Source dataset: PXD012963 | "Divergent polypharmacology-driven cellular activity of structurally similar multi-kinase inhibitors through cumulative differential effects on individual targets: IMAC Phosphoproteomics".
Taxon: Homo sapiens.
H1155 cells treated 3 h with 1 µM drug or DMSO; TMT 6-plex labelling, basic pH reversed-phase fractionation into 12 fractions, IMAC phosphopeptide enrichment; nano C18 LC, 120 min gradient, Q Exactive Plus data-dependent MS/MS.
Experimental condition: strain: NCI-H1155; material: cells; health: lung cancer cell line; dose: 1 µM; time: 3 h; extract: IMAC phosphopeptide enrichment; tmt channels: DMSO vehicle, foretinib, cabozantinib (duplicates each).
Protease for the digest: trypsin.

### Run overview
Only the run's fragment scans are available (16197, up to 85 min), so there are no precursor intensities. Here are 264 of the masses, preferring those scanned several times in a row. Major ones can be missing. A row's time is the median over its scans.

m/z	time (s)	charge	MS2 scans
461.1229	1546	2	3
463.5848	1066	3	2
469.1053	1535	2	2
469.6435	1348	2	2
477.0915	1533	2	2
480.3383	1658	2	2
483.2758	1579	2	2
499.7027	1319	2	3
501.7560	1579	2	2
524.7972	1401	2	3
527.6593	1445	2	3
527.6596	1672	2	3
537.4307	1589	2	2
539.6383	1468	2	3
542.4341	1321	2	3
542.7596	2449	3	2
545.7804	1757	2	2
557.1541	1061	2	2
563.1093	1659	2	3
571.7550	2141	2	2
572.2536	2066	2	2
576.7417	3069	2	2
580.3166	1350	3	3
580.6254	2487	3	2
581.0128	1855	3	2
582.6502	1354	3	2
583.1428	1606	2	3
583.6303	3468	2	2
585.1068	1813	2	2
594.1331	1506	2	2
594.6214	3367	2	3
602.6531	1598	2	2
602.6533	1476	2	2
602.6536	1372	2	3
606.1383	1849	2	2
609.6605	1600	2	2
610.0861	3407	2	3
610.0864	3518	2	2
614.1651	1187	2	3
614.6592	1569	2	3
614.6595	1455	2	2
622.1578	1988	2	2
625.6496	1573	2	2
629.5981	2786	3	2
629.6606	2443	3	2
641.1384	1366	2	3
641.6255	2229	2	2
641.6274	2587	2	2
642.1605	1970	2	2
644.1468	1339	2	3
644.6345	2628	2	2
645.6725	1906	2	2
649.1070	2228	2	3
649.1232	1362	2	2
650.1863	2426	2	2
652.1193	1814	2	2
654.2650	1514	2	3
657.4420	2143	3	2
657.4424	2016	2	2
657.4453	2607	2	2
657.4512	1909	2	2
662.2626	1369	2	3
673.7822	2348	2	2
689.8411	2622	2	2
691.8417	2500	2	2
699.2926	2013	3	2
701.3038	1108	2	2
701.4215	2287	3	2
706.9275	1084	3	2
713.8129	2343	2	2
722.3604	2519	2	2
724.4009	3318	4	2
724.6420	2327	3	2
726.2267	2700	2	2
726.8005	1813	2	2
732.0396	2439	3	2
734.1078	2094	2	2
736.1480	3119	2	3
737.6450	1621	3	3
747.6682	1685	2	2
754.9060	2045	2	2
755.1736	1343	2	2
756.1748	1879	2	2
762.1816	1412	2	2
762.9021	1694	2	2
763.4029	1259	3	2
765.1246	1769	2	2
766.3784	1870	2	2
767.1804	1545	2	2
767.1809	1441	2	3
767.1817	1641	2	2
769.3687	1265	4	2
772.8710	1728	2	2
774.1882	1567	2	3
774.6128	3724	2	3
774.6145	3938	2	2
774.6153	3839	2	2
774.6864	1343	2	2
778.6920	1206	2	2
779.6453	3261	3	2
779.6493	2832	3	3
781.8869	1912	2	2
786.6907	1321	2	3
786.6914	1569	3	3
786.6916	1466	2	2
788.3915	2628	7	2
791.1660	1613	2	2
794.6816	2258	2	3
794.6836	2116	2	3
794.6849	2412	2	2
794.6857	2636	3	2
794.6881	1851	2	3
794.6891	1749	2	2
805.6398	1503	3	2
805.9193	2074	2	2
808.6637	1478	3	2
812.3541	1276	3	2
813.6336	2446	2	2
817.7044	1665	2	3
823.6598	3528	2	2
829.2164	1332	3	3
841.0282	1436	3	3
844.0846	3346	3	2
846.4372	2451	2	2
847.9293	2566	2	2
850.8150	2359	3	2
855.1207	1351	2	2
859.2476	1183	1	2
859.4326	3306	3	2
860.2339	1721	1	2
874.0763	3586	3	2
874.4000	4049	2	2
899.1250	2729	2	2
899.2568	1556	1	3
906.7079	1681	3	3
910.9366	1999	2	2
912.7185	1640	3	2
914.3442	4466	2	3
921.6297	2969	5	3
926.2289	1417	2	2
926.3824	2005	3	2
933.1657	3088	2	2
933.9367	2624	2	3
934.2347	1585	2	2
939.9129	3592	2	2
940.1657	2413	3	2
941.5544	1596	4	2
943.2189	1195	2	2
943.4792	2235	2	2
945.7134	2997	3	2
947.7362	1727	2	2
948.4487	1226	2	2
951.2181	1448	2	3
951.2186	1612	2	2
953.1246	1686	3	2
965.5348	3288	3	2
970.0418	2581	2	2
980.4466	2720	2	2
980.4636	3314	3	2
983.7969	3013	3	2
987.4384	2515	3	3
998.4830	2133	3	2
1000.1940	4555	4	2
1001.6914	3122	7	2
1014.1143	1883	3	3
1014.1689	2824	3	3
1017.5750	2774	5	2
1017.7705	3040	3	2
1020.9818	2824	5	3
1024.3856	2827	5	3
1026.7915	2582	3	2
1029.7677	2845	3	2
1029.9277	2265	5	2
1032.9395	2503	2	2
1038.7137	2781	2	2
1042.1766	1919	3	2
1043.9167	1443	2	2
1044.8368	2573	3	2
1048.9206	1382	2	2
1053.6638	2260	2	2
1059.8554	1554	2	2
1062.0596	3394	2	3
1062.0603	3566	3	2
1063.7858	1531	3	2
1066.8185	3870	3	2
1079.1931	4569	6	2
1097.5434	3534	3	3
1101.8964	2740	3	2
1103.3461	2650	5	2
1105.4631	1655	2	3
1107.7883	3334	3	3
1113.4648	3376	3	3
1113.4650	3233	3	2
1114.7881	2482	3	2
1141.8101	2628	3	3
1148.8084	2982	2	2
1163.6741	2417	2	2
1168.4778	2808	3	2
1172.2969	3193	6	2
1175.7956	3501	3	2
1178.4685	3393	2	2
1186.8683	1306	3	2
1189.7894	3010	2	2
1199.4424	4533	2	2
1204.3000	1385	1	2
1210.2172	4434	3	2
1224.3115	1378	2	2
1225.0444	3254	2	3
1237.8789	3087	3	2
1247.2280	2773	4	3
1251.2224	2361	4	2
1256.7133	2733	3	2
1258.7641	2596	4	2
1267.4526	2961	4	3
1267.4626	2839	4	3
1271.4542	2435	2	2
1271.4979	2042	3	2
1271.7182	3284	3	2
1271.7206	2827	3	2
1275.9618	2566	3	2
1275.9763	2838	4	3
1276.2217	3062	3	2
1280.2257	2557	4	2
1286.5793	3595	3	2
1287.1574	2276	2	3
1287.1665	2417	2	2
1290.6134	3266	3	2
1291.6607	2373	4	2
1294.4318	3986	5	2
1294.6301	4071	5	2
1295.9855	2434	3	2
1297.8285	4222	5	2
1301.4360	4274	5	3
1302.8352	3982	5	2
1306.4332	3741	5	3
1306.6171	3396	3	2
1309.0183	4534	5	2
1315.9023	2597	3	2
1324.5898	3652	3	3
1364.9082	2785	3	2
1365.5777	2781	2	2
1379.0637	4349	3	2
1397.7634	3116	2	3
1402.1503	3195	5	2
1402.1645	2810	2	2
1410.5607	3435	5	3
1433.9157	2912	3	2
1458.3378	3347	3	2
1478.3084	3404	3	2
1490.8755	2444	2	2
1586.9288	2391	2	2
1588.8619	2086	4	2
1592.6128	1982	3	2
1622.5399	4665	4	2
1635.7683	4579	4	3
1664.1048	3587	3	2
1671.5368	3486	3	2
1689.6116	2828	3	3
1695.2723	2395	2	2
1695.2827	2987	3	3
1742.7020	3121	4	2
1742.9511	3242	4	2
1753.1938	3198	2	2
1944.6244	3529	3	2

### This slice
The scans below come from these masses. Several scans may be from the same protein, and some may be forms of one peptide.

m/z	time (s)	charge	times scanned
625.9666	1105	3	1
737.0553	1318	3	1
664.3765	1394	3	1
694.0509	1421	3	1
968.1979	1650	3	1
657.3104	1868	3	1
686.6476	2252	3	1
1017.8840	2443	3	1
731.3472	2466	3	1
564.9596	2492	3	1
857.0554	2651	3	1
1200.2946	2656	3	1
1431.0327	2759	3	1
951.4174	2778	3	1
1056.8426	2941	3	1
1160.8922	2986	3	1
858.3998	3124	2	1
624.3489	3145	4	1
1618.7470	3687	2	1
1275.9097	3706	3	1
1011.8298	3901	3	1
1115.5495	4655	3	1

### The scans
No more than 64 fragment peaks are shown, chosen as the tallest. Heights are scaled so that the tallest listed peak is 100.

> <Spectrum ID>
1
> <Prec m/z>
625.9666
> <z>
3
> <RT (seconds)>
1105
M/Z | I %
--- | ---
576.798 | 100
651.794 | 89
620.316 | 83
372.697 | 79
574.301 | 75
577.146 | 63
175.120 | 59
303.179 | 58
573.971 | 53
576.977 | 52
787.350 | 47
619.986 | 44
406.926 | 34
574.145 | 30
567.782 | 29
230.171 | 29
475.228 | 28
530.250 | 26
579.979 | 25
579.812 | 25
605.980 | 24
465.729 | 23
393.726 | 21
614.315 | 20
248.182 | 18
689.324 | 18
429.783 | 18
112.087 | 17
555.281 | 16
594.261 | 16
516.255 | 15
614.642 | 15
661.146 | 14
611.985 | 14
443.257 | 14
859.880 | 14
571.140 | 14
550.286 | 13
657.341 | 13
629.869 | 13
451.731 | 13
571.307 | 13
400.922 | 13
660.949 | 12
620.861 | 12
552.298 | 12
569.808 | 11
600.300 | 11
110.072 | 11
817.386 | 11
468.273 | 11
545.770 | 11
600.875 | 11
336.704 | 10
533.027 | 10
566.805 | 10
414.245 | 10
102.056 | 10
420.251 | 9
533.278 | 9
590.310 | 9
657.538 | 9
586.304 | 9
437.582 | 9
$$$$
Proposed peptide: [TMT6plex]-REGGDGEEQDVGDAGR 99%
Source protein: Leucine-rich repeat-containing protein 47 (LRRC47, Q8N1G4)
Fragment ions:
651.79 → b10++
372.70 → b5++
574.30 → y6+
175.12 → y1+
303.18 → y3+
787.35 → b13++
230.17 → intact tag
475.23 → y5+
530.25 → b8++
465.73 → b7++
689.32 → y7+
112.09 → imm. R-NH3
817.39 → y8+
102.06 → imm. E

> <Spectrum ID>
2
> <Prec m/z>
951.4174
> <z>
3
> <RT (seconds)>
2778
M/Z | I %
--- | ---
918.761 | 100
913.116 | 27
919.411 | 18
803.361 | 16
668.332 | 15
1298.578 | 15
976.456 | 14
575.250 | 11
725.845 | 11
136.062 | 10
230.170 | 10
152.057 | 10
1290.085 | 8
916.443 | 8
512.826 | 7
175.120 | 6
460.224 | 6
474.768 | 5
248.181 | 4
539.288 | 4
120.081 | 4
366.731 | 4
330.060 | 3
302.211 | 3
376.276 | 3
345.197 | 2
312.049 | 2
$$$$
Proposed peptide: [TMT6plex]-DDDIDLFGS[Phospho]DDEEESEEAK[TMT6plex]R 98%
Source protein: Elongation factor 1-beta (EEF1B2, P24534)
Fragment ions:
918.76 → precursor-H3PO4+++
803.36 → b5+
668.33 → y9++
976.46 → y15-H3PO4++
575.25 → b3+
725.85 → y10++
230.17 → intact tag
916.44 → b6+
175.12 → y1+
460.22 → b2+
474.77 → y6++
539.29 → y7++
120.08 → imm. F
366.73 → y4++
302.21 → y3++
345.20 → b1+

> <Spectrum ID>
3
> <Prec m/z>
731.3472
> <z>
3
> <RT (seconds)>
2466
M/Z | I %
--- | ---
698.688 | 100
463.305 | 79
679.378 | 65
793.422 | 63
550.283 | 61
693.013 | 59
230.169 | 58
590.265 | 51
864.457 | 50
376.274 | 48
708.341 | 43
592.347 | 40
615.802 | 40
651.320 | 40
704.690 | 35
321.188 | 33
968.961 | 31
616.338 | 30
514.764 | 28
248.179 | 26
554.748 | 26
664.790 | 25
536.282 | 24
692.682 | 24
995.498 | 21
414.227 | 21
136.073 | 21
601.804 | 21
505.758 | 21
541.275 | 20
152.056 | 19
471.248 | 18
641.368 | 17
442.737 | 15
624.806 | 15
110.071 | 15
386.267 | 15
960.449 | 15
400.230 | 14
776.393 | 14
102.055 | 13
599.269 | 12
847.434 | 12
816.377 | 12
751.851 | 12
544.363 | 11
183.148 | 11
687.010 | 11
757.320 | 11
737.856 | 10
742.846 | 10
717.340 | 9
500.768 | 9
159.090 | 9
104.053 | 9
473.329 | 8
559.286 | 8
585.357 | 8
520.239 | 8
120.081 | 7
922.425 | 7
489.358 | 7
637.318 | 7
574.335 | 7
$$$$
Proposed peptide: [TMT6plex]-RWS[Phospho]WGGSAMANSESK[TMT6plex] 99%
Source protein: MAP7 domain-containing protein 3 (MAP7D3, Q8IWC1)
Fragment ions:
698.69 → precursor-H3PO4+++
463.31 → y2+
679.38 → y4+
793.42 → y5+
550.28 → b8-H3PO4++
230.17 → intact tag
590.27 → b8-H2O++
864.46 → y6+
376.27 → y1+
708.34 → b11-H3PO4++
592.35 → y3+
615.80 → b9-H3PO4++
651.32 → b10-H3PO4++
321.19 → b3-H3PO4++
514.76 → b7-H3PO4++
554.75 → b7-H2O++
664.79 → b9++
995.50 → y7+
414.23 → b4-H3PO4++
471.25 → b6-H3PO4++
641.37 → b3-H3PO4+
442.74 → b5-H3PO4++
386.27 → b1+
776.39 → y5-NH3+
102.06 → imm. E
599.27 → b8++
847.43 → y6-NH3+
816.38 → b13-H3PO4++
751.85 → b12-H3PO4++
159.09 → imm. W
104.05 → imm. M
520.24 → b6++
574.34 → y3-H2O+

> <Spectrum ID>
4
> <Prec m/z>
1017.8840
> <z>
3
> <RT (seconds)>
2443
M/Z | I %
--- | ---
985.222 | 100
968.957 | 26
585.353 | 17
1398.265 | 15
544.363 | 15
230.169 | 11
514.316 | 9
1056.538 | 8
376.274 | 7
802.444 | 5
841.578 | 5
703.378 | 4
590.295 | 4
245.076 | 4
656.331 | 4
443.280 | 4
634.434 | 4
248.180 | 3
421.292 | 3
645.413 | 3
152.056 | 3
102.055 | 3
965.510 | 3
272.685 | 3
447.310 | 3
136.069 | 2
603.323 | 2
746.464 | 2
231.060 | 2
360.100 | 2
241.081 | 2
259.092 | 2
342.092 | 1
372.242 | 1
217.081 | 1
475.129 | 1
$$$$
Proposed peptide: [TMT6plex]-SSGEIVYC[Carbamidomethyl]GQVFEK[TMT6plex]S[Phospho]PLRVK[TMT6plex] as its M+1 isotope 90%
Source protein: Large ribosomal subunit protein eL20 (RPL18A, Q02543)
Fragment ions:
230.17 → intact tag
1056.54 → b15-H3PO4++
376.27 → y1+
802.44 → b6+
841.58 → y5+
703.38 → b5+
590.30 → b4+
634.43 → y7-H3PO4++
421.29 → y5++
102.06 → imm. E
965.51 → b7+

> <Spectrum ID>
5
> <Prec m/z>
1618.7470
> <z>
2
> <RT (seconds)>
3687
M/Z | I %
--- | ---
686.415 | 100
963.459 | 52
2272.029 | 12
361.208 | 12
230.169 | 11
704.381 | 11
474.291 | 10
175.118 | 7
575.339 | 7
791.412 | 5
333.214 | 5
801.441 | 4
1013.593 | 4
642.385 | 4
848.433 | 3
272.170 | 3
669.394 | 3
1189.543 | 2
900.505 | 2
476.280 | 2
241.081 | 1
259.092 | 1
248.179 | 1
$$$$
Proposed peptide: [TMT6plex]-MLTESGDPEEEEEEEEELVDPLTTVR as its M+2 isotope 99%
Source protein: Cytochrome b-c1 complex subunit 6-like, mitochondrial (UQCRHL, A0A096LP55) (or a close relative)
Fragment ions:
686.42 → y6+
963.46 → b7+
2272.03 → y19+
361.21 → b1+
230.17 → intact tag
704.38 → b4+
474.29 → b2+
175.12 → y1+
575.34 → b3+
791.41 → b5+
333.21 → a1+
801.44 → y7+
1013.59 → y9+
848.43 → b6+
669.39 → y6-NH3+
1189.54 → b9+
900.51 → y8+
476.28 → y4+
241.08 → int. EE-H2O
259.09 → int. EE

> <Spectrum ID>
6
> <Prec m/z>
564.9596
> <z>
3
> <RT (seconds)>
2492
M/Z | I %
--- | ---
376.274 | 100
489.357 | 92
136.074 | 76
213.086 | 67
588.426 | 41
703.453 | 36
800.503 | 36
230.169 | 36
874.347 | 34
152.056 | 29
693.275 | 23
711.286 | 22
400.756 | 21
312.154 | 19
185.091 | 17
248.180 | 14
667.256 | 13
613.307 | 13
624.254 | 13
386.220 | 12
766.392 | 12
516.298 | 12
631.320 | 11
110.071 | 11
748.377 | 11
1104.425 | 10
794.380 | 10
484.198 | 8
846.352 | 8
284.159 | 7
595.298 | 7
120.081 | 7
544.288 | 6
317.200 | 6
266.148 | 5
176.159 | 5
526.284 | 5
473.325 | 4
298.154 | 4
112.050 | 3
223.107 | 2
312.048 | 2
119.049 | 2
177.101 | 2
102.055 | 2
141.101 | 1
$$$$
Proposed peptide: [TMT6plex]-SS[Phospho]GTSYPDVLK[TMT6plex] as its M+1 isotope 95%
Source protein: Serine protease 1 (PRSS1, P00760, Bos taurus), a common contaminant
Fragment ions:
376.27 → y1+
489.36 → y2+
136.07 → imm. Y
213.09 → int. PD
588.43 → y3+
703.45 → y4+
800.50 → y5+
230.17 → intact tag
874.35 → b6-H2O+
711.29 → b5-H2O+
400.76 → y5++
312.15 → int. PDV
185.09 → int. PD-CO
624.25 → b4-H2O+
386.22 → b2-H3PO4+
631.32 → b5-H3PO4+
794.38 → b6-H3PO4+
484.20 → b2+
544.29 → b4-H3PO4+
317.20 → b1+

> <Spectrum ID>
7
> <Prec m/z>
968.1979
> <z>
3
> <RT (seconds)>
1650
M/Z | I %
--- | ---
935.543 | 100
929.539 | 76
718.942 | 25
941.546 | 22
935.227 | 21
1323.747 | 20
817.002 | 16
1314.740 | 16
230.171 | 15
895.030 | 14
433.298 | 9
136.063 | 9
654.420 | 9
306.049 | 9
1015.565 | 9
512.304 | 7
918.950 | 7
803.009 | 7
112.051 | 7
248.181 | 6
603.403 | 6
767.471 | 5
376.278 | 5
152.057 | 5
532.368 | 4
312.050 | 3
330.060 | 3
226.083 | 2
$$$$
Proposed peptide: [TMT6plex]-K[TMT6plex]FSK[TMT6plex]EEPVSS[Phospho]GPEEAVGK[TMT6plex] as its M+1 isotope 80% / [TMT6plex]-K[TMT6plex]FSK[TMT6plex]EEPVS[Phospho]SGPEEAVGK[TMT6plex] as its M+1 isotope 20%
The fragments leave the site open.
Source protein: Nucleolar protein 56 (NOP56, O00567)
Fragment ions for the leading candidate:
718.94 → b6++
817.00 → b8++
230.17 → intact tag
895.03 → b10-H3PO4++
433.30 → y2+
654.42 → b5++
1015.57 → y8+
603.40 → y4+
767.47 → b7++
376.28 → y1+
532.37 → y3+

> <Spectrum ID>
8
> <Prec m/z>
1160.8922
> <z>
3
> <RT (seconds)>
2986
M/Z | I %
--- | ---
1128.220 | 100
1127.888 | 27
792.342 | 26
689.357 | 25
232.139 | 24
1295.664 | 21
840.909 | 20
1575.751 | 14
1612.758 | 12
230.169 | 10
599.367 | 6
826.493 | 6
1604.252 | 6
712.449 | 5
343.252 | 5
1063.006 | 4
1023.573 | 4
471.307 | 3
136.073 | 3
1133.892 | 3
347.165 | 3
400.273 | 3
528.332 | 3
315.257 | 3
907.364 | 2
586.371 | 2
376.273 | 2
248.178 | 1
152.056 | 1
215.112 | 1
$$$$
Proposed peptide: [TMT6plex]-LGAGALNAGS[Phospho]YASLEDTSDK[TMT6plex]LDGTASEDGR as its M+1 isotope 85% / [TMT6plex]-LGAGALNAGSYAS[Phospho]LEDTSDK[TMT6plex]LDGTASEDGR as its M+1 isotope 10%
The fragments leave the site open.
Source protein: CLIP-associating protein 2 (CLASP2, O75122)
Fragment ions for the leading candidate:
1128.22 → precursor-H3PO4+++ iso1
1127.89 → precursor-H3PO4+++
792.34 → y8+
689.36 → y11++
232.14 → y2+
1295.66 → b22-H3PO4++
840.91 → y14++
230.17 → intact tag
599.37 → b5+
826.49 → b7+
712.45 → b6+
343.25 → b1+
1063.01 → y18++
1023.57 → b10-H3PO4+
471.31 → b3+
136.07 → imm. Y
347.17 → y3+
400.27 → b2+
528.33 → b4+
315.26 → a1+
907.36 → y9+
586.37 → int. DK[TMT6plex]L
215.11 → y2-NH3+

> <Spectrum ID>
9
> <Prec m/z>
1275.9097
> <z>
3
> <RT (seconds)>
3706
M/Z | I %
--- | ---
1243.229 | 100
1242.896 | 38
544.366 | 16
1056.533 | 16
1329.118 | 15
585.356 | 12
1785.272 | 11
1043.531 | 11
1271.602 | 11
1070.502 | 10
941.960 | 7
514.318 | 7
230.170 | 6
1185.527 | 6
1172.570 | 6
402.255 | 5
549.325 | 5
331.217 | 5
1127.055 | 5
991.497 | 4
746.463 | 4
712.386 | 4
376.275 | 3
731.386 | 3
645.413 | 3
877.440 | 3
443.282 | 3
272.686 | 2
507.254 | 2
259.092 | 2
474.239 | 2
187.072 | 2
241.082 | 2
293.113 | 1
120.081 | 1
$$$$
Proposed peptide: [TMT6plex]-TAFYNEDDS[Phospho]EEEQRQLLFEDTSLTFGTSSR as its M+1 isotope 90%
Source protein: PH-interacting protein (PHIP, Q8WWQ0)
Fragment ions:
1056.53 → y10+
1329.12 → y23-H3PO4++
1043.53 → y18++
1271.60 → y22-H3PO4++
1070.50 → b7+
230.17 → intact tag
1185.53 → b8+
1172.57 → y20++
402.26 → b2+
549.33 → b3+
331.22 → b1+
712.39 → b4+
507.25 → y5+
259.09 → int. EE
241.08 → int. EE-H2O
120.08 → imm. F

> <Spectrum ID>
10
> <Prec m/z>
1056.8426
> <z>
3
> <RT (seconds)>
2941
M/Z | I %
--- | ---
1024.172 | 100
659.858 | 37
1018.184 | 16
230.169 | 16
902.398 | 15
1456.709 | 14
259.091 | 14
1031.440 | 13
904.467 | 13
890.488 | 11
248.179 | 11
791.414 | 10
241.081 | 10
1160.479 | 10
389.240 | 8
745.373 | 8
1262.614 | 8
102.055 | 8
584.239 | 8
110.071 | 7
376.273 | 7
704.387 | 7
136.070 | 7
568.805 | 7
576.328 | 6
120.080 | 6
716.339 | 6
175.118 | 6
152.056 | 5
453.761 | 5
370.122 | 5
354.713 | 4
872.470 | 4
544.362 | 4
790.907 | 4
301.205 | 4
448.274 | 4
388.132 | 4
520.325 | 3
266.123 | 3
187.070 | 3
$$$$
Proposed peptide: [TMT6plex]-AFQQSVEQDNLFDIS[Phospho]TEEGSTK[TMT6plex]R as its M+1 isotope 90%
Source protein: Protein RRP5 homolog (PDCD11, Q14690)
Fragment ions:
659.86 → y10-H3PO4++
230.17 → intact tag
904.47 → y14-H3PO4++
890.49 → b6+
791.41 → b5+
389.24 → y5++
1262.61 → b9+
102.06 → imm. E
704.39 → b4+
568.81 → y8++
576.33 → b3+
120.08 → imm. F
175.12 → y1+
453.76 → y6++
872.47 → b6-H2O+
790.91 → y12-H3PO4++
301.21 → b1+
448.27 → b2+

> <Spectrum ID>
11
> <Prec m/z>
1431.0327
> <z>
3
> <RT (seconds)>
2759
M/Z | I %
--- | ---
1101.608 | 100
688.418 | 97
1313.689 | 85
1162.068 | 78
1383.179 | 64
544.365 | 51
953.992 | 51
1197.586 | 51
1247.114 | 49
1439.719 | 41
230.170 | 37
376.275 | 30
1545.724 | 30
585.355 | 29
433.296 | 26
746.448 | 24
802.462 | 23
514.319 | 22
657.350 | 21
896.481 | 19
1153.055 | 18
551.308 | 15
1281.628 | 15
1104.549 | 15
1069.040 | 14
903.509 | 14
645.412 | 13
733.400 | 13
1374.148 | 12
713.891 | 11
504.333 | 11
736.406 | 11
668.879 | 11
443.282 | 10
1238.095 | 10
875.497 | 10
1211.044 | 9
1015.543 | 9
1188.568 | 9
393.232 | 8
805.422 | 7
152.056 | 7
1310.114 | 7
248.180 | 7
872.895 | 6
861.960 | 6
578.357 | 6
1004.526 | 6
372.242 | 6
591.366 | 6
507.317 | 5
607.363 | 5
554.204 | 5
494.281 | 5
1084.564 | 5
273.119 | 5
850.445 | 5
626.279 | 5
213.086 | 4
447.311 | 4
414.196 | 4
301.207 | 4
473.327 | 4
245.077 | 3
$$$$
Proposed peptide: [TMT6plex]-YTLENK[TMT6plex]EEGSLS[Phospho]DTEADAVSGQLPDPTTNPSAGK[TMT6plex] as its M+2 isotope 90% / [TMT6plex]-YTLENK[TMT6plex]EEGS[Phospho]LSDTEADAVSGQLPDPTTNPSAGK[TMT6plex] as its M+2 isotope 5%
The fragments leave the site open.
Source protein: Leucine-rich repeat-containing protein 47 (LRRC47, Q8N1G4)
Fragment ions for the leading candidate:
1101.61 → y9+
688.42 → y5+
1313.69 → y11+
1162.07 → b17-H3PO4++
1383.18 → b22-H3PO4++
953.99 → b13-H3PO4++
1197.59 → b18-H3PO4++
1247.11 → b19-H3PO4++
1439.72 → b23-H3PO4++
230.17 → intact tag
376.28 → y1+
433.30 → y2+
802.46 → y6+
657.35 → y11++
896.48 → b12-H3PO4++
551.31 → y9++
1104.55 → b16-H3PO4++
1069.04 → b15-H3PO4++
903.51 → y7+
733.40 → b8++
713.89 → y12++
504.33 → y3+
736.41 → b4+
668.88 → b7++
393.23 → b1+
805.42 → b10++
861.96 → b11++
591.37 → y4+
607.36 → b3+
494.28 → b2+
273.12 → int. SGQ
850.45 → b5+
626.28 → int. PDPTTN
213.09 → int. PD
414.20 → int. PTTN

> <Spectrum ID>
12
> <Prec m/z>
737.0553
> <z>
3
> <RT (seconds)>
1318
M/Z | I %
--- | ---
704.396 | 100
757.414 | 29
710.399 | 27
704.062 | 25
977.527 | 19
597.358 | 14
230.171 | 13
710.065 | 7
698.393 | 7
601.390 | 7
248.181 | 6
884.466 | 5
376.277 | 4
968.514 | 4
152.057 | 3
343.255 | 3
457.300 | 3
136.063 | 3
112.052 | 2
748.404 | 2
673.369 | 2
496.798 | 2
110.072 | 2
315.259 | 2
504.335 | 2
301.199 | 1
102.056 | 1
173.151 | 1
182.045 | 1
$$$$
Proposed peptide: [TMT6plex]-LNAS[Phospho]PAAREEATSPGAK[TMT6plex] as its M+1 isotope 99%
Source protein: Transcription factor 20 (TCF20, Q9UGU0)
Fragment ions:
704.40 → precursor-H3PO4+++ iso1
757.41 → y13++
704.06 → precursor-H3PO4+++
597.36 → b4-H3PO4+
230.17 → intact tag
601.39 → y4+
884.47 → y16-H3PO4++
376.28 → y1+
343.26 → b1+
457.30 → b2+
748.40 → y13-H2O++
673.37 → y11++
496.80 → b8-H3PO4++
315.26 → a1+
504.34 → y3+
301.20 → y4++
102.06 → imm. E

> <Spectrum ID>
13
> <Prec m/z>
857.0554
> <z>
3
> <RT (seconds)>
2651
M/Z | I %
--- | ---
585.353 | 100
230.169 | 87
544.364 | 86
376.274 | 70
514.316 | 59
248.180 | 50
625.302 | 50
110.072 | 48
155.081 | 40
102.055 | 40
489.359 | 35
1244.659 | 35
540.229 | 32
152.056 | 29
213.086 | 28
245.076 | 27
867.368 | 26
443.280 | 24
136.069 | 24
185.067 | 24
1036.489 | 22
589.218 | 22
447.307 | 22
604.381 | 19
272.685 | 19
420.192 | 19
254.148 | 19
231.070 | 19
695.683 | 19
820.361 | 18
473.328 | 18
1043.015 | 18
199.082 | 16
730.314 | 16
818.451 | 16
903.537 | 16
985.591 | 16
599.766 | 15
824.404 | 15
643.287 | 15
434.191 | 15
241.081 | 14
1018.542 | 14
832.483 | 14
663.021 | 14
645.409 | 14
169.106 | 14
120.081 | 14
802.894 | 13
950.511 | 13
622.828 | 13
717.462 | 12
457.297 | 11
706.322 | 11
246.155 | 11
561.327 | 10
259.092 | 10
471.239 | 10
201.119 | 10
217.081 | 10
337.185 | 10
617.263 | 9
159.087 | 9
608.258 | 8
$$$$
Proposed peptide: [TMT6plex]-DGS[Phospho]GDSHPDFPEDADIDLK[TMT6plex] as its M+1 isotope 85% / [TMT6plex]-DGSGDS[Phospho]HPDFPEDADIDLK[TMT6plex] as its M+1 isotope 10%
The fragments leave the site open.
Source protein: Peptidyl-prolyl cis-trans isomerase D (PPID, Q08752)
Fragment ions for the leading candidate:
230.17 → intact tag
376.27 → y1+
110.07 → imm. H
102.06 → imm. E
489.36 → y2+
1244.66 → y9+
540.23 → b9-H3PO4++
867.37 → b7-H3PO4+
589.22 → b9++
604.38 → y3+
730.31 → b6-H3PO4+
903.54 → y6+
643.29 → b5-H3PO4+
434.19 → b7-H3PO4++
1018.54 → y7+
832.48 → y5+
120.08 → imm. F
622.83 → y9++
717.46 → y4+
471.24 → b3-H3PO4+

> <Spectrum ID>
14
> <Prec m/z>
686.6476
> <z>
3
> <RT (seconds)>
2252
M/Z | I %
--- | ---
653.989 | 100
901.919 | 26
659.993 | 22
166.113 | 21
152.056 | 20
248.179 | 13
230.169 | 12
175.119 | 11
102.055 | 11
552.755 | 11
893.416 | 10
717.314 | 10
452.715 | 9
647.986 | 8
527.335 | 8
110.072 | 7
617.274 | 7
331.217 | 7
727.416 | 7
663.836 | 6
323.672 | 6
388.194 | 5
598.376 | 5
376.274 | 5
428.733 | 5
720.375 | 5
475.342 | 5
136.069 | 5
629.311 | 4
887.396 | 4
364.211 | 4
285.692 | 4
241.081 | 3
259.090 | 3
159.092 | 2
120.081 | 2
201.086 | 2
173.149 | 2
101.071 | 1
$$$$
Proposed peptide: [TMT6plex]-T[Phospho]LTAEEAEEEWERR 70% / [TMT6plex]-TLT[Phospho]AEEAEEEWERR 30%
The fragments leave the site open.
Source protein: General transcription factor IIF subunit 1 (GTF2F1, P35269)
Fragment ions for the leading candidate:
653.99 → precursor-H3PO4+++
166.11 → y2++
230.17 → intact tag
175.12 → y1+
102.06 → imm. E
552.76 → y8++
893.42 → b13-H3PO4++
717.31 → y11++
452.72 → y6++
527.34 → b3-H3PO4+
617.27 → y9++
331.22 → y2+
727.42 → b5-H3PO4+
323.67 → y4++
388.19 → y5++
598.38 → b4-H3PO4+
629.31 → y4-NH3+
887.40 → y6-NH3+
241.08 → int. EE-H2O
259.09 → int. EE
159.09 → imm. W
201.09 → int. AE

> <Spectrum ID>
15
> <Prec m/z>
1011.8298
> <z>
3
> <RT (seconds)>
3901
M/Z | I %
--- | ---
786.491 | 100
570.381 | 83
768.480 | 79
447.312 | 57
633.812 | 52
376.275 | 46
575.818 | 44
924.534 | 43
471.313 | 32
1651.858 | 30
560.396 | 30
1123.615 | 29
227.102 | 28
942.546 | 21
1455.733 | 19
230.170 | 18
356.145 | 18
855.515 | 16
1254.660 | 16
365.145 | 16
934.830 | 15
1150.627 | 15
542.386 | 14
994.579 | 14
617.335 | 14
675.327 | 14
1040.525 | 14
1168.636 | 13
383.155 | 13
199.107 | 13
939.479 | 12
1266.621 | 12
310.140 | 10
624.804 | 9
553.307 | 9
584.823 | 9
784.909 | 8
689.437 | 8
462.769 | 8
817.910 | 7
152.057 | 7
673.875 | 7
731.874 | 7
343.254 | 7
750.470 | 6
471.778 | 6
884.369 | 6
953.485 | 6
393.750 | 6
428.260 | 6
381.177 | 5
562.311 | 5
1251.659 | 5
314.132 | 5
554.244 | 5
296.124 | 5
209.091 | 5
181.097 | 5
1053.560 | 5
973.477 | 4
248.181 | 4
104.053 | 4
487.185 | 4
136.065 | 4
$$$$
Proposed peptide: [TMT6plex]-LQVPTPEEM[Oxidation]SNLT[Phospho]PESS[Phospho]PELAK[TMT6plex] as its M+2 isotope 85% / [TMT6plex]-LQVPTPEEM[Oxidation]S[Phospho]NLTPESS[Phospho]PELAK[TMT6plex] as its M+2 isotope 10%
The fragments leave the site open.
Source protein: Serine/threonine-protein kinase BRSK2 (BRSK2, Q8IWQ3)
Fragment ions for the leading candidate:
786.49 → y5+
570.38 → b3+
768.48 → b5+
447.31 → y2+
633.81 → y9++
376.28 → y1+
471.31 → b2+
560.40 → y3+
1123.62 → b8+
227.10 → int. PE
942.55 → y7-H3PO4+
230.17 → intact tag
356.15 → int. PEE
855.52 → y6-H3PO4+
542.39 → a3+
994.58 → b7+
675.33 → y10-H3PO4++
1040.53 → y7+
1168.64 → y9-H3PO4+
199.11 → int. PT
1266.62 → y9+
624.80 → y9-H2O++
584.82 → y9-H3PO4++
689.44 → y4+
731.87 → y11-H3PO4++
343.25 → b1+
750.47 → b5-H2O+
471.78 → y7-H3PO4++
953.49 → y6+
393.75 → y5++
428.26 → y6-H3PO4++
314.13 → int. PES
554.24 → int. PTPEE
296.12 → int. PES-H2O
209.09 → int. PE-H2O
181.10 → int. PT-H2O
104.05 → imm. M

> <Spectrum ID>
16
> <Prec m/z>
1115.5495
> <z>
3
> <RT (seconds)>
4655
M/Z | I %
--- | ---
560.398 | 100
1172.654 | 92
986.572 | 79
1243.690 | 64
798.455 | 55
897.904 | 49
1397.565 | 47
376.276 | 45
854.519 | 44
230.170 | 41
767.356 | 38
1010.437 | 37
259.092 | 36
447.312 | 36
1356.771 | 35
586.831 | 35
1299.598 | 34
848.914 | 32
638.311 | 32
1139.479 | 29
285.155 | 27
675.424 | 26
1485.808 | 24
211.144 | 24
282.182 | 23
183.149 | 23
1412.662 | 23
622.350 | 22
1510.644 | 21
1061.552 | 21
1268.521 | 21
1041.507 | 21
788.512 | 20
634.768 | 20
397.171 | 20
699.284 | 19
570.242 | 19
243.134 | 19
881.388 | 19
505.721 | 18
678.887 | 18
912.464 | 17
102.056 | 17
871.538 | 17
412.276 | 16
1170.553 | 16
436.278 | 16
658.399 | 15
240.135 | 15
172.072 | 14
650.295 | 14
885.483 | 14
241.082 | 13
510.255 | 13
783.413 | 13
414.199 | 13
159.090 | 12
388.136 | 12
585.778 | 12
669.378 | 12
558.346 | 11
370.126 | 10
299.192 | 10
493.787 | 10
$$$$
Proposed peptide: [TMT6plex]-S[Phospho]LQENEEEEIGNLELAWDM[Oxidation]LDLAK[TMT6plex] as its M+1 isotope 98%
Source protein: Nuclear autoantigenic sperm protein (NASP, P49321)
Fragment ions:
560.40 → y3+
1172.65 → y8-CH4SO+
986.57 → y7-CH4SO+
1243.69 → y9-CH4SO+
1397.57 → b9+
376.28 → y1+
230.17 → intact tag
767.36 → b4+
1010.44 → b6+
447.31 → y2+
1356.77 → y10-CH4SO+
1299.60 → b9-H3PO4+
638.31 → b3+
1139.48 → b7+
285.16 → int. IGN
675.42 → y4+
1485.81 → y11-CH4SO+
1412.66 → b10-H3PO4+
1510.64 → b10+
1268.52 → b8+
1041.51 → b7-H3PO4+
788.51 → y5+
397.17 → b1+
881.39 → b5+
912.46 → b6-H3PO4+
102.06 → imm. E
412.28 → b2-H3PO4+
1170.55 → b8-H3PO4+
658.40 → y4-NH3+
510.26 → b2+
783.41 → b5-H3PO4+
414.20 → int. EIGN
159.09 → imm. W
388.14 → int. EEE
669.38 → b4-H3PO4+
370.13 → int. EEE-H2O

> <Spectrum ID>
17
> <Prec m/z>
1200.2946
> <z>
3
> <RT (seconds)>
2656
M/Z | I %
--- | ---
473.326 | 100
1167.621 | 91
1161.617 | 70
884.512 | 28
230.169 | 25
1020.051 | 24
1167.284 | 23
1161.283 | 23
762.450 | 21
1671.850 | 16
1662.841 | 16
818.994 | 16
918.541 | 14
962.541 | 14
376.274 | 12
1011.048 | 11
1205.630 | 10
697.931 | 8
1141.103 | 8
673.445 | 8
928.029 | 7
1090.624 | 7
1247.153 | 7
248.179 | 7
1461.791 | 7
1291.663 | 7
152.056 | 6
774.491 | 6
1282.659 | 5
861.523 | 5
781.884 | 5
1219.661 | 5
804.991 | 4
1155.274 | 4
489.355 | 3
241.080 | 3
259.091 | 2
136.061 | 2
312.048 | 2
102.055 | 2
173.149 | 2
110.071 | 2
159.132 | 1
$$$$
Proposed peptide: [TMT6plex]-K[TMT6plex]SFSK[TMT6plex]EELMSS[Phospho]DLEETAGSTSIPK[TMT6plex] as its M+1 isotope 95%
Source protein: Nucleolar protein 56 (NOP56, O00567)
Fragment ions:
473.33 → y2+
884.51 → b9++
230.17 → intact tag
1020.05 → b12-H3PO4++
762.45 → b7++
818.99 → b8++
918.54 → y7+
962.54 → b11-H3PO4++
376.27 → y1+
1205.63 → b15-H3PO4++
697.93 → b6++
673.45 → y4+
928.03 → b10++
1090.62 → y9+
1461.79 → y12+
774.49 → y5+
861.52 → y6+
1219.66 → y10+
241.08 → int. EE-H2O
259.09 → int. EE
102.06 → imm. E

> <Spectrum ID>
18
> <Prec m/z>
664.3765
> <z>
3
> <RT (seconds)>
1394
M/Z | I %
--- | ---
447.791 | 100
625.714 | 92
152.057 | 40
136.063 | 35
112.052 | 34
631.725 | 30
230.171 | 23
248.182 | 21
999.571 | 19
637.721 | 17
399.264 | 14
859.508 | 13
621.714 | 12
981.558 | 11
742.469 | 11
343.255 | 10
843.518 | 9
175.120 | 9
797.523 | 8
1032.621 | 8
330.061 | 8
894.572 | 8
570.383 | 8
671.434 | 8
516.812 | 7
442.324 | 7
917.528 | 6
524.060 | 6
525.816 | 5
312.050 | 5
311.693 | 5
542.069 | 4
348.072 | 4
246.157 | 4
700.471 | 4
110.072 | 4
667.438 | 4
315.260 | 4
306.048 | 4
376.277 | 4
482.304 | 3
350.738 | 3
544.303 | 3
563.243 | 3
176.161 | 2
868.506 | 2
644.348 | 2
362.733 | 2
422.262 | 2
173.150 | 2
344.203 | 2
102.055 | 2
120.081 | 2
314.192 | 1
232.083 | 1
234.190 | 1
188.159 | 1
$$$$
Proposed peptide: [TMT6plex]-LVGATATSS[Phospho]PPPK[TMT6plex]AR 98%
Source protein: UAP56-interacting factor (FYTTD1, Q96QD9)
Fragment ions:
447.79 → y6++
230.17 → intact tag
999.57 → b9-H3PO4+
399.26 → y5++
742.47 → b6+
343.26 → b1+
843.52 → b7+
175.12 → y1+
797.52 → y5+
894.57 → y6+
570.38 → b4+
671.43 → b5+
442.32 → b2+
525.82 → y8-H3PO4++
246.16 → y2+
700.47 → y4+
315.26 → a1+
482.30 → y7-H3PO4++
350.74 → y4++

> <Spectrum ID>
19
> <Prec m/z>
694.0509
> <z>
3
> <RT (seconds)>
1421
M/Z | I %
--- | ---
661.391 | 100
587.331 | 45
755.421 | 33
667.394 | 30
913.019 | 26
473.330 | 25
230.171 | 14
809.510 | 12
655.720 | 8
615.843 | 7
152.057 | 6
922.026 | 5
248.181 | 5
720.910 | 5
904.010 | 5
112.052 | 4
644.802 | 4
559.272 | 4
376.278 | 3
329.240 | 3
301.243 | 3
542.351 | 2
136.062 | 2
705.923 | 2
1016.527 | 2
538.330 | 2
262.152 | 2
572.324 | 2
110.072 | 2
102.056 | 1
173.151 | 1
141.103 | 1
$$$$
Proposed peptide: [TMT6plex]-VNEEK[TMT6plex]DGPIS[Phospho]PK[TMT6plex] 99%
Source protein: PH-interacting protein (PHIP, Q8WWQ0)
Fragment ions:
661.39 → precursor-H3PO4+++
587.33 → b6++
755.42 → b10-H3PO4++
473.33 → y2+
230.17 → intact tag
809.51 → y6-H3PO4+
615.84 → b7++
720.91 → b9++
376.28 → y1+
329.24 → b1+
301.24 → a1+
542.35 → y3-H3PO4+
705.92 → y9-H3PO4++
572.32 → b3+
102.06 → imm. E

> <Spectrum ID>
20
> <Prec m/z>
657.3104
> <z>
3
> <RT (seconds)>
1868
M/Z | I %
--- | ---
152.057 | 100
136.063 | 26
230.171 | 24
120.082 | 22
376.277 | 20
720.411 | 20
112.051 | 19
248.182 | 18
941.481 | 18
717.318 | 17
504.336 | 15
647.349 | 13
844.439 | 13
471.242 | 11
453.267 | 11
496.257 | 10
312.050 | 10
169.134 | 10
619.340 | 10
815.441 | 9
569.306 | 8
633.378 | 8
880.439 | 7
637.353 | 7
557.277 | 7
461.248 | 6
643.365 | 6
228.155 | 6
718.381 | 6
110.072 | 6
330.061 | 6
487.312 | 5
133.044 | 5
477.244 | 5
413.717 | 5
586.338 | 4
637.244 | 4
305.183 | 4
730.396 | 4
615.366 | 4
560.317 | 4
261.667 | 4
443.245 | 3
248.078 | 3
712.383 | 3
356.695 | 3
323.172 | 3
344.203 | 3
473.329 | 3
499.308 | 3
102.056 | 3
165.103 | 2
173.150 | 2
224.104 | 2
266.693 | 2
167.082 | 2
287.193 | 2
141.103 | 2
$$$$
Proposed peptide: [TMT6plex]-SLS[Phospho]SGSNFC[Carbamidomethyl]SEQK[TMT6plex] as its M+1 isotope 40% / [TMT6plex]-SLSS[Phospho]GSNFC[Carbamidomethyl]SEQK[TMT6plex] as its M+1 isotope 25% / [TMT6plex]-S[Phospho]LSSGSNFC[Carbamidomethyl]SEQK[TMT6plex] as its M+1 isotope 20% / [TMT6plex]-SLSSGS[Phospho]NFC[Carbamidomethyl]SEQK[TMT6plex] as its M+1 isotope 10%
The fragments leave the site open.
Source protein: Methyl-CpG-binding domain protein 4 (MBD4, O95243)
Fragment ions for the leading candidate:
230.17 → intact tag
120.08 → imm. F
376.28 → y1+
720.41 → y4+
504.34 → y2+
844.44 → b7-H3PO4+
633.38 → y3+
880.44 → y5+
643.37 → b5-H3PO4+
487.31 → y2-NH3+
133.04 → imm. C(cam)
586.34 → b4-H3PO4+
730.40 → b6-H3PO4+
615.37 → y3-H2O+
499.31 → b3-H3PO4+
102.06 → imm. E

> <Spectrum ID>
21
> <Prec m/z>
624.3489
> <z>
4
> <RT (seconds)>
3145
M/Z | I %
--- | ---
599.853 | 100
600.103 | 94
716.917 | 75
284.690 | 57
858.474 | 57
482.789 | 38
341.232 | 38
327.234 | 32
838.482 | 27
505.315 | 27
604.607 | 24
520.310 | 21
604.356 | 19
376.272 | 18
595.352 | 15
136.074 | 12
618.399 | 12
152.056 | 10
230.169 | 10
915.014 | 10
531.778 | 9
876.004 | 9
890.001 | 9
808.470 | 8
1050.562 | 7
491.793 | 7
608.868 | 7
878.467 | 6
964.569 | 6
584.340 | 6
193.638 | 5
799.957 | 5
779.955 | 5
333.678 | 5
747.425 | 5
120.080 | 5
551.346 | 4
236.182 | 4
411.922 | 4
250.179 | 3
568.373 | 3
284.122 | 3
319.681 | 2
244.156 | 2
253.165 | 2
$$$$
Proposed peptide: [TMT6plex]-RLS[Phospho]LPADIRIPDGYLEK[TMT6plex] 99%
Source protein: Cyclin-dependent kinase 17 (CDK17, Q00537)
Fragment ions:
599.85 → precursor-H3PO4++++
600.10 → precursor-H3PO4++++ iso1
716.92 → y10++
284.69 → b3-H3PO4++
858.47 → y13++
482.79 → b7-H3PO4++
341.23 → b4-H3PO4++
838.48 → y5+
505.32 → y2+
376.27 → y1+
136.07 → imm. Y
618.40 → y3+
230.17 → intact tag
915.01 → y14++
531.78 → b7++
890.00 → b14-H3PO4++
808.47 → b13-H3PO4++
1050.56 → y7+
964.57 → b7-H3PO4+
193.64 → b1++
779.96 → b12-H3PO4++
333.68 → b3++
250.18 → b2++
568.37 → b3-H3PO4+
284.12 → int. PAD
244.16 → y2-H2O++
253.17 → y2++

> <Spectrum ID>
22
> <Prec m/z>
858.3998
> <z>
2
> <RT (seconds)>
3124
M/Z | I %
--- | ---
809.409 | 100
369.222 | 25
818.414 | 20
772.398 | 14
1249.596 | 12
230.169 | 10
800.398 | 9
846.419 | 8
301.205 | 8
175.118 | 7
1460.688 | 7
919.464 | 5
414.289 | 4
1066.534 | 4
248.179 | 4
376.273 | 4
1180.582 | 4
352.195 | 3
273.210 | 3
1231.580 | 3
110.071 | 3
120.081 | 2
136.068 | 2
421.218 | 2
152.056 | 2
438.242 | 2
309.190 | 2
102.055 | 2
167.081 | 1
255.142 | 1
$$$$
Proposed peptide: [TMT6plex]-ALENDFFNS[Phospho]PPR 99%
Source protein: RNA polymerase I-specific transcription initiation factor RRN3 (RRN3, Q9NYV6) (or a close relative)
Fragment ions:
809.41 → precursor-H3PO4++
369.22 → y3+
772.40 → b5+
1249.60 → b9-H3PO4+
230.17 → intact tag
846.42 → y7-H3PO4+
301.21 → b1+
175.12 → y1+
919.46 → b6+
414.29 → b2+
1066.53 → b7+
1180.58 → b8+
352.20 → y3-NH3+
273.21 → a1+
120.08 → imm. F
438.24 → y4-H3PO4+
102.06 → imm. E
255.14 → y2-NH3+

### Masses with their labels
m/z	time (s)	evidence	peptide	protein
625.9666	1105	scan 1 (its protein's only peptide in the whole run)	[TMT6plex]-REGGDGEEQDVGDAGR	LRRC47 (rests on one peptide)
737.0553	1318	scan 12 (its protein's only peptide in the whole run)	[TMT6plex]-LNAS[Phospho]PAAREEATSPGAK[TMT6plex] as its M+1 isotope	TCF20 (rests on one peptide)
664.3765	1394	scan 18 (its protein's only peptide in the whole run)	[TMT6plex]-LVGATATSS[Phospho]PPPK[TMT6plex]AR	FYTTD1 (rests on one peptide)
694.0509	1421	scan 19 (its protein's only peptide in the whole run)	[TMT6plex]-VNEEK[TMT6plex]DGPIS[Phospho]PK[TMT6plex]	PHIP (rests on one peptide)
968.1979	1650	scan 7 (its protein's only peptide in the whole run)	[TMT6plex]-K[TMT6plex]FSK[TMT6plex]EEPVSS[Phospho]GPEEAVGK[TMT6plex] as its M+1 isotope (site uncertain)	NOP56 (rests on one peptide)
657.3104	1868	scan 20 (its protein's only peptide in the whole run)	[TMT6plex]-SLS[Phospho]SGSNFC[Carbamidomethyl]SEQK[TMT6plex] as its M+1 isotope (site uncertain)	MBD4 (rests on one peptide)
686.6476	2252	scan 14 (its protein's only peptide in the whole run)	[TMT6plex]-T[Phospho]LTAEEAEEEWERR (site uncertain)	GTF2F1 (rests on one peptide)
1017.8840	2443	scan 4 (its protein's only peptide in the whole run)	[TMT6plex]-SSGEIVYC[Carbamidomethyl]GQVFEK[TMT6plex]S[Phospho]PLRVK[TMT6plex] as its M+1 isotope	RPL18A (rests on one peptide)
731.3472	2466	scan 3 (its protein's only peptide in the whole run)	[TMT6plex]-RWS[Phospho]WGGSAMANSESK[TMT6plex]	MAP7D3 (rests on one peptide)
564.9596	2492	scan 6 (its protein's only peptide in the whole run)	[TMT6plex]-SS[Phospho]GTSYPDVLK[TMT6plex] as its M+1 isotope	PRSS1 of Bos taurus, a contaminant (rests on one peptide)
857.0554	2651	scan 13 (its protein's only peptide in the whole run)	[TMT6plex]-DGS[Phospho]GDSHPDFPEDADIDLK[TMT6plex] as its M+1 isotope (site uncertain)	PPID (rests on one peptide)
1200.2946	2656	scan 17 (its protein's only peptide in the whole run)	[TMT6plex]-K[TMT6plex]SFSK[TMT6plex]EELMSS[Phospho]DLEETAGSTSIPK[TMT6plex] as its M+1 isotope	NOP56 (rests on one peptide)
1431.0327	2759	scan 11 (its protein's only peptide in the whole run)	[TMT6plex]-YTLENK[TMT6plex]EEGSLS[Phospho]DTEADAVSGQLPDPTTNPSAGK[TMT6plex] as its M+2 isotope (site uncertain)	LRRC47 (rests on one peptide)
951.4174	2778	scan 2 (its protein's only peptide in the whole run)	[TMT6plex]-DDDIDLFGS[Phospho]DDEEESEEAK[TMT6plex]R	EEF1B2 (rests on one peptide)
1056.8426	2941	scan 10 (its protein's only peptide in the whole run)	[TMT6plex]-AFQQSVEQDNLFDIS[Phospho]TEEGSTK[TMT6plex]R as its M+1 isotope	PDCD11 (rests on one peptide)
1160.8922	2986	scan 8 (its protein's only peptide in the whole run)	[TMT6plex]-LGAGALNAGS[Phospho]YASLEDTSDK[TMT6plex]LDGTASEDGR as its M+1 isotope (site uncertain)	CLASP2 (rests on one peptide)
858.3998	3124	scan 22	[TMT6plex]-ALENDFFNS[Phospho]PPR	RRN3 (or a close relative)
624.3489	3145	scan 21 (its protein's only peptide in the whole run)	[TMT6plex]-RLS[Phospho]LPADIRIPDGYLEK[TMT6plex]	CDK17 (rests on one peptide)
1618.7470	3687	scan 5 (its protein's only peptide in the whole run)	[TMT6plex]-MLTESGDPEEEEEEEEELVDPLTTVR as its M+2 isotope	UQCRHL (or a close relative) (rests on one peptide)
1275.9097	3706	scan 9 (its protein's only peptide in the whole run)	[TMT6plex]-TAFYNEDDS[Phospho]EEEQRQLLFEDTSLTFGTSSR as its M+1 isotope	PHIP (rests on one peptide)
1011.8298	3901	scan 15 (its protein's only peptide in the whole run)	[TMT6plex]-LQVPTPEEM[Oxidation]SNLT[Phospho]PESS[Phospho]PELAK[TMT6plex] as its M+2 isotope (site uncertain)	BRSK2 (rests on one peptide)
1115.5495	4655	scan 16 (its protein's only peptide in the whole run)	[TMT6plex]-S[Phospho]LQENEEEEIGNLELAWDM[Oxidation]LDLAK[TMT6plex] as its M+1 isotope	NASP (rests on one peptide)

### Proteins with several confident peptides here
- Scans 1 and 11: 2 peptides of Leucine-rich repeat-containing protein 47 (LRRC47, Q8N1G4). These scans cover residues 291-306 and 509-542 of its 583 residues.
- Scans 7 and 17: 2 peptides of Nucleolar protein 56 (NOP56, O00567). These scans cover residues 510-533 and 561-578 of its 594 residues.
- Scans 9 and 19: 2 peptides of PH-interacting protein (PHIP, Q8WWQ0). These scans cover residues 902-913 and 1775-1804 of its 1821 residues.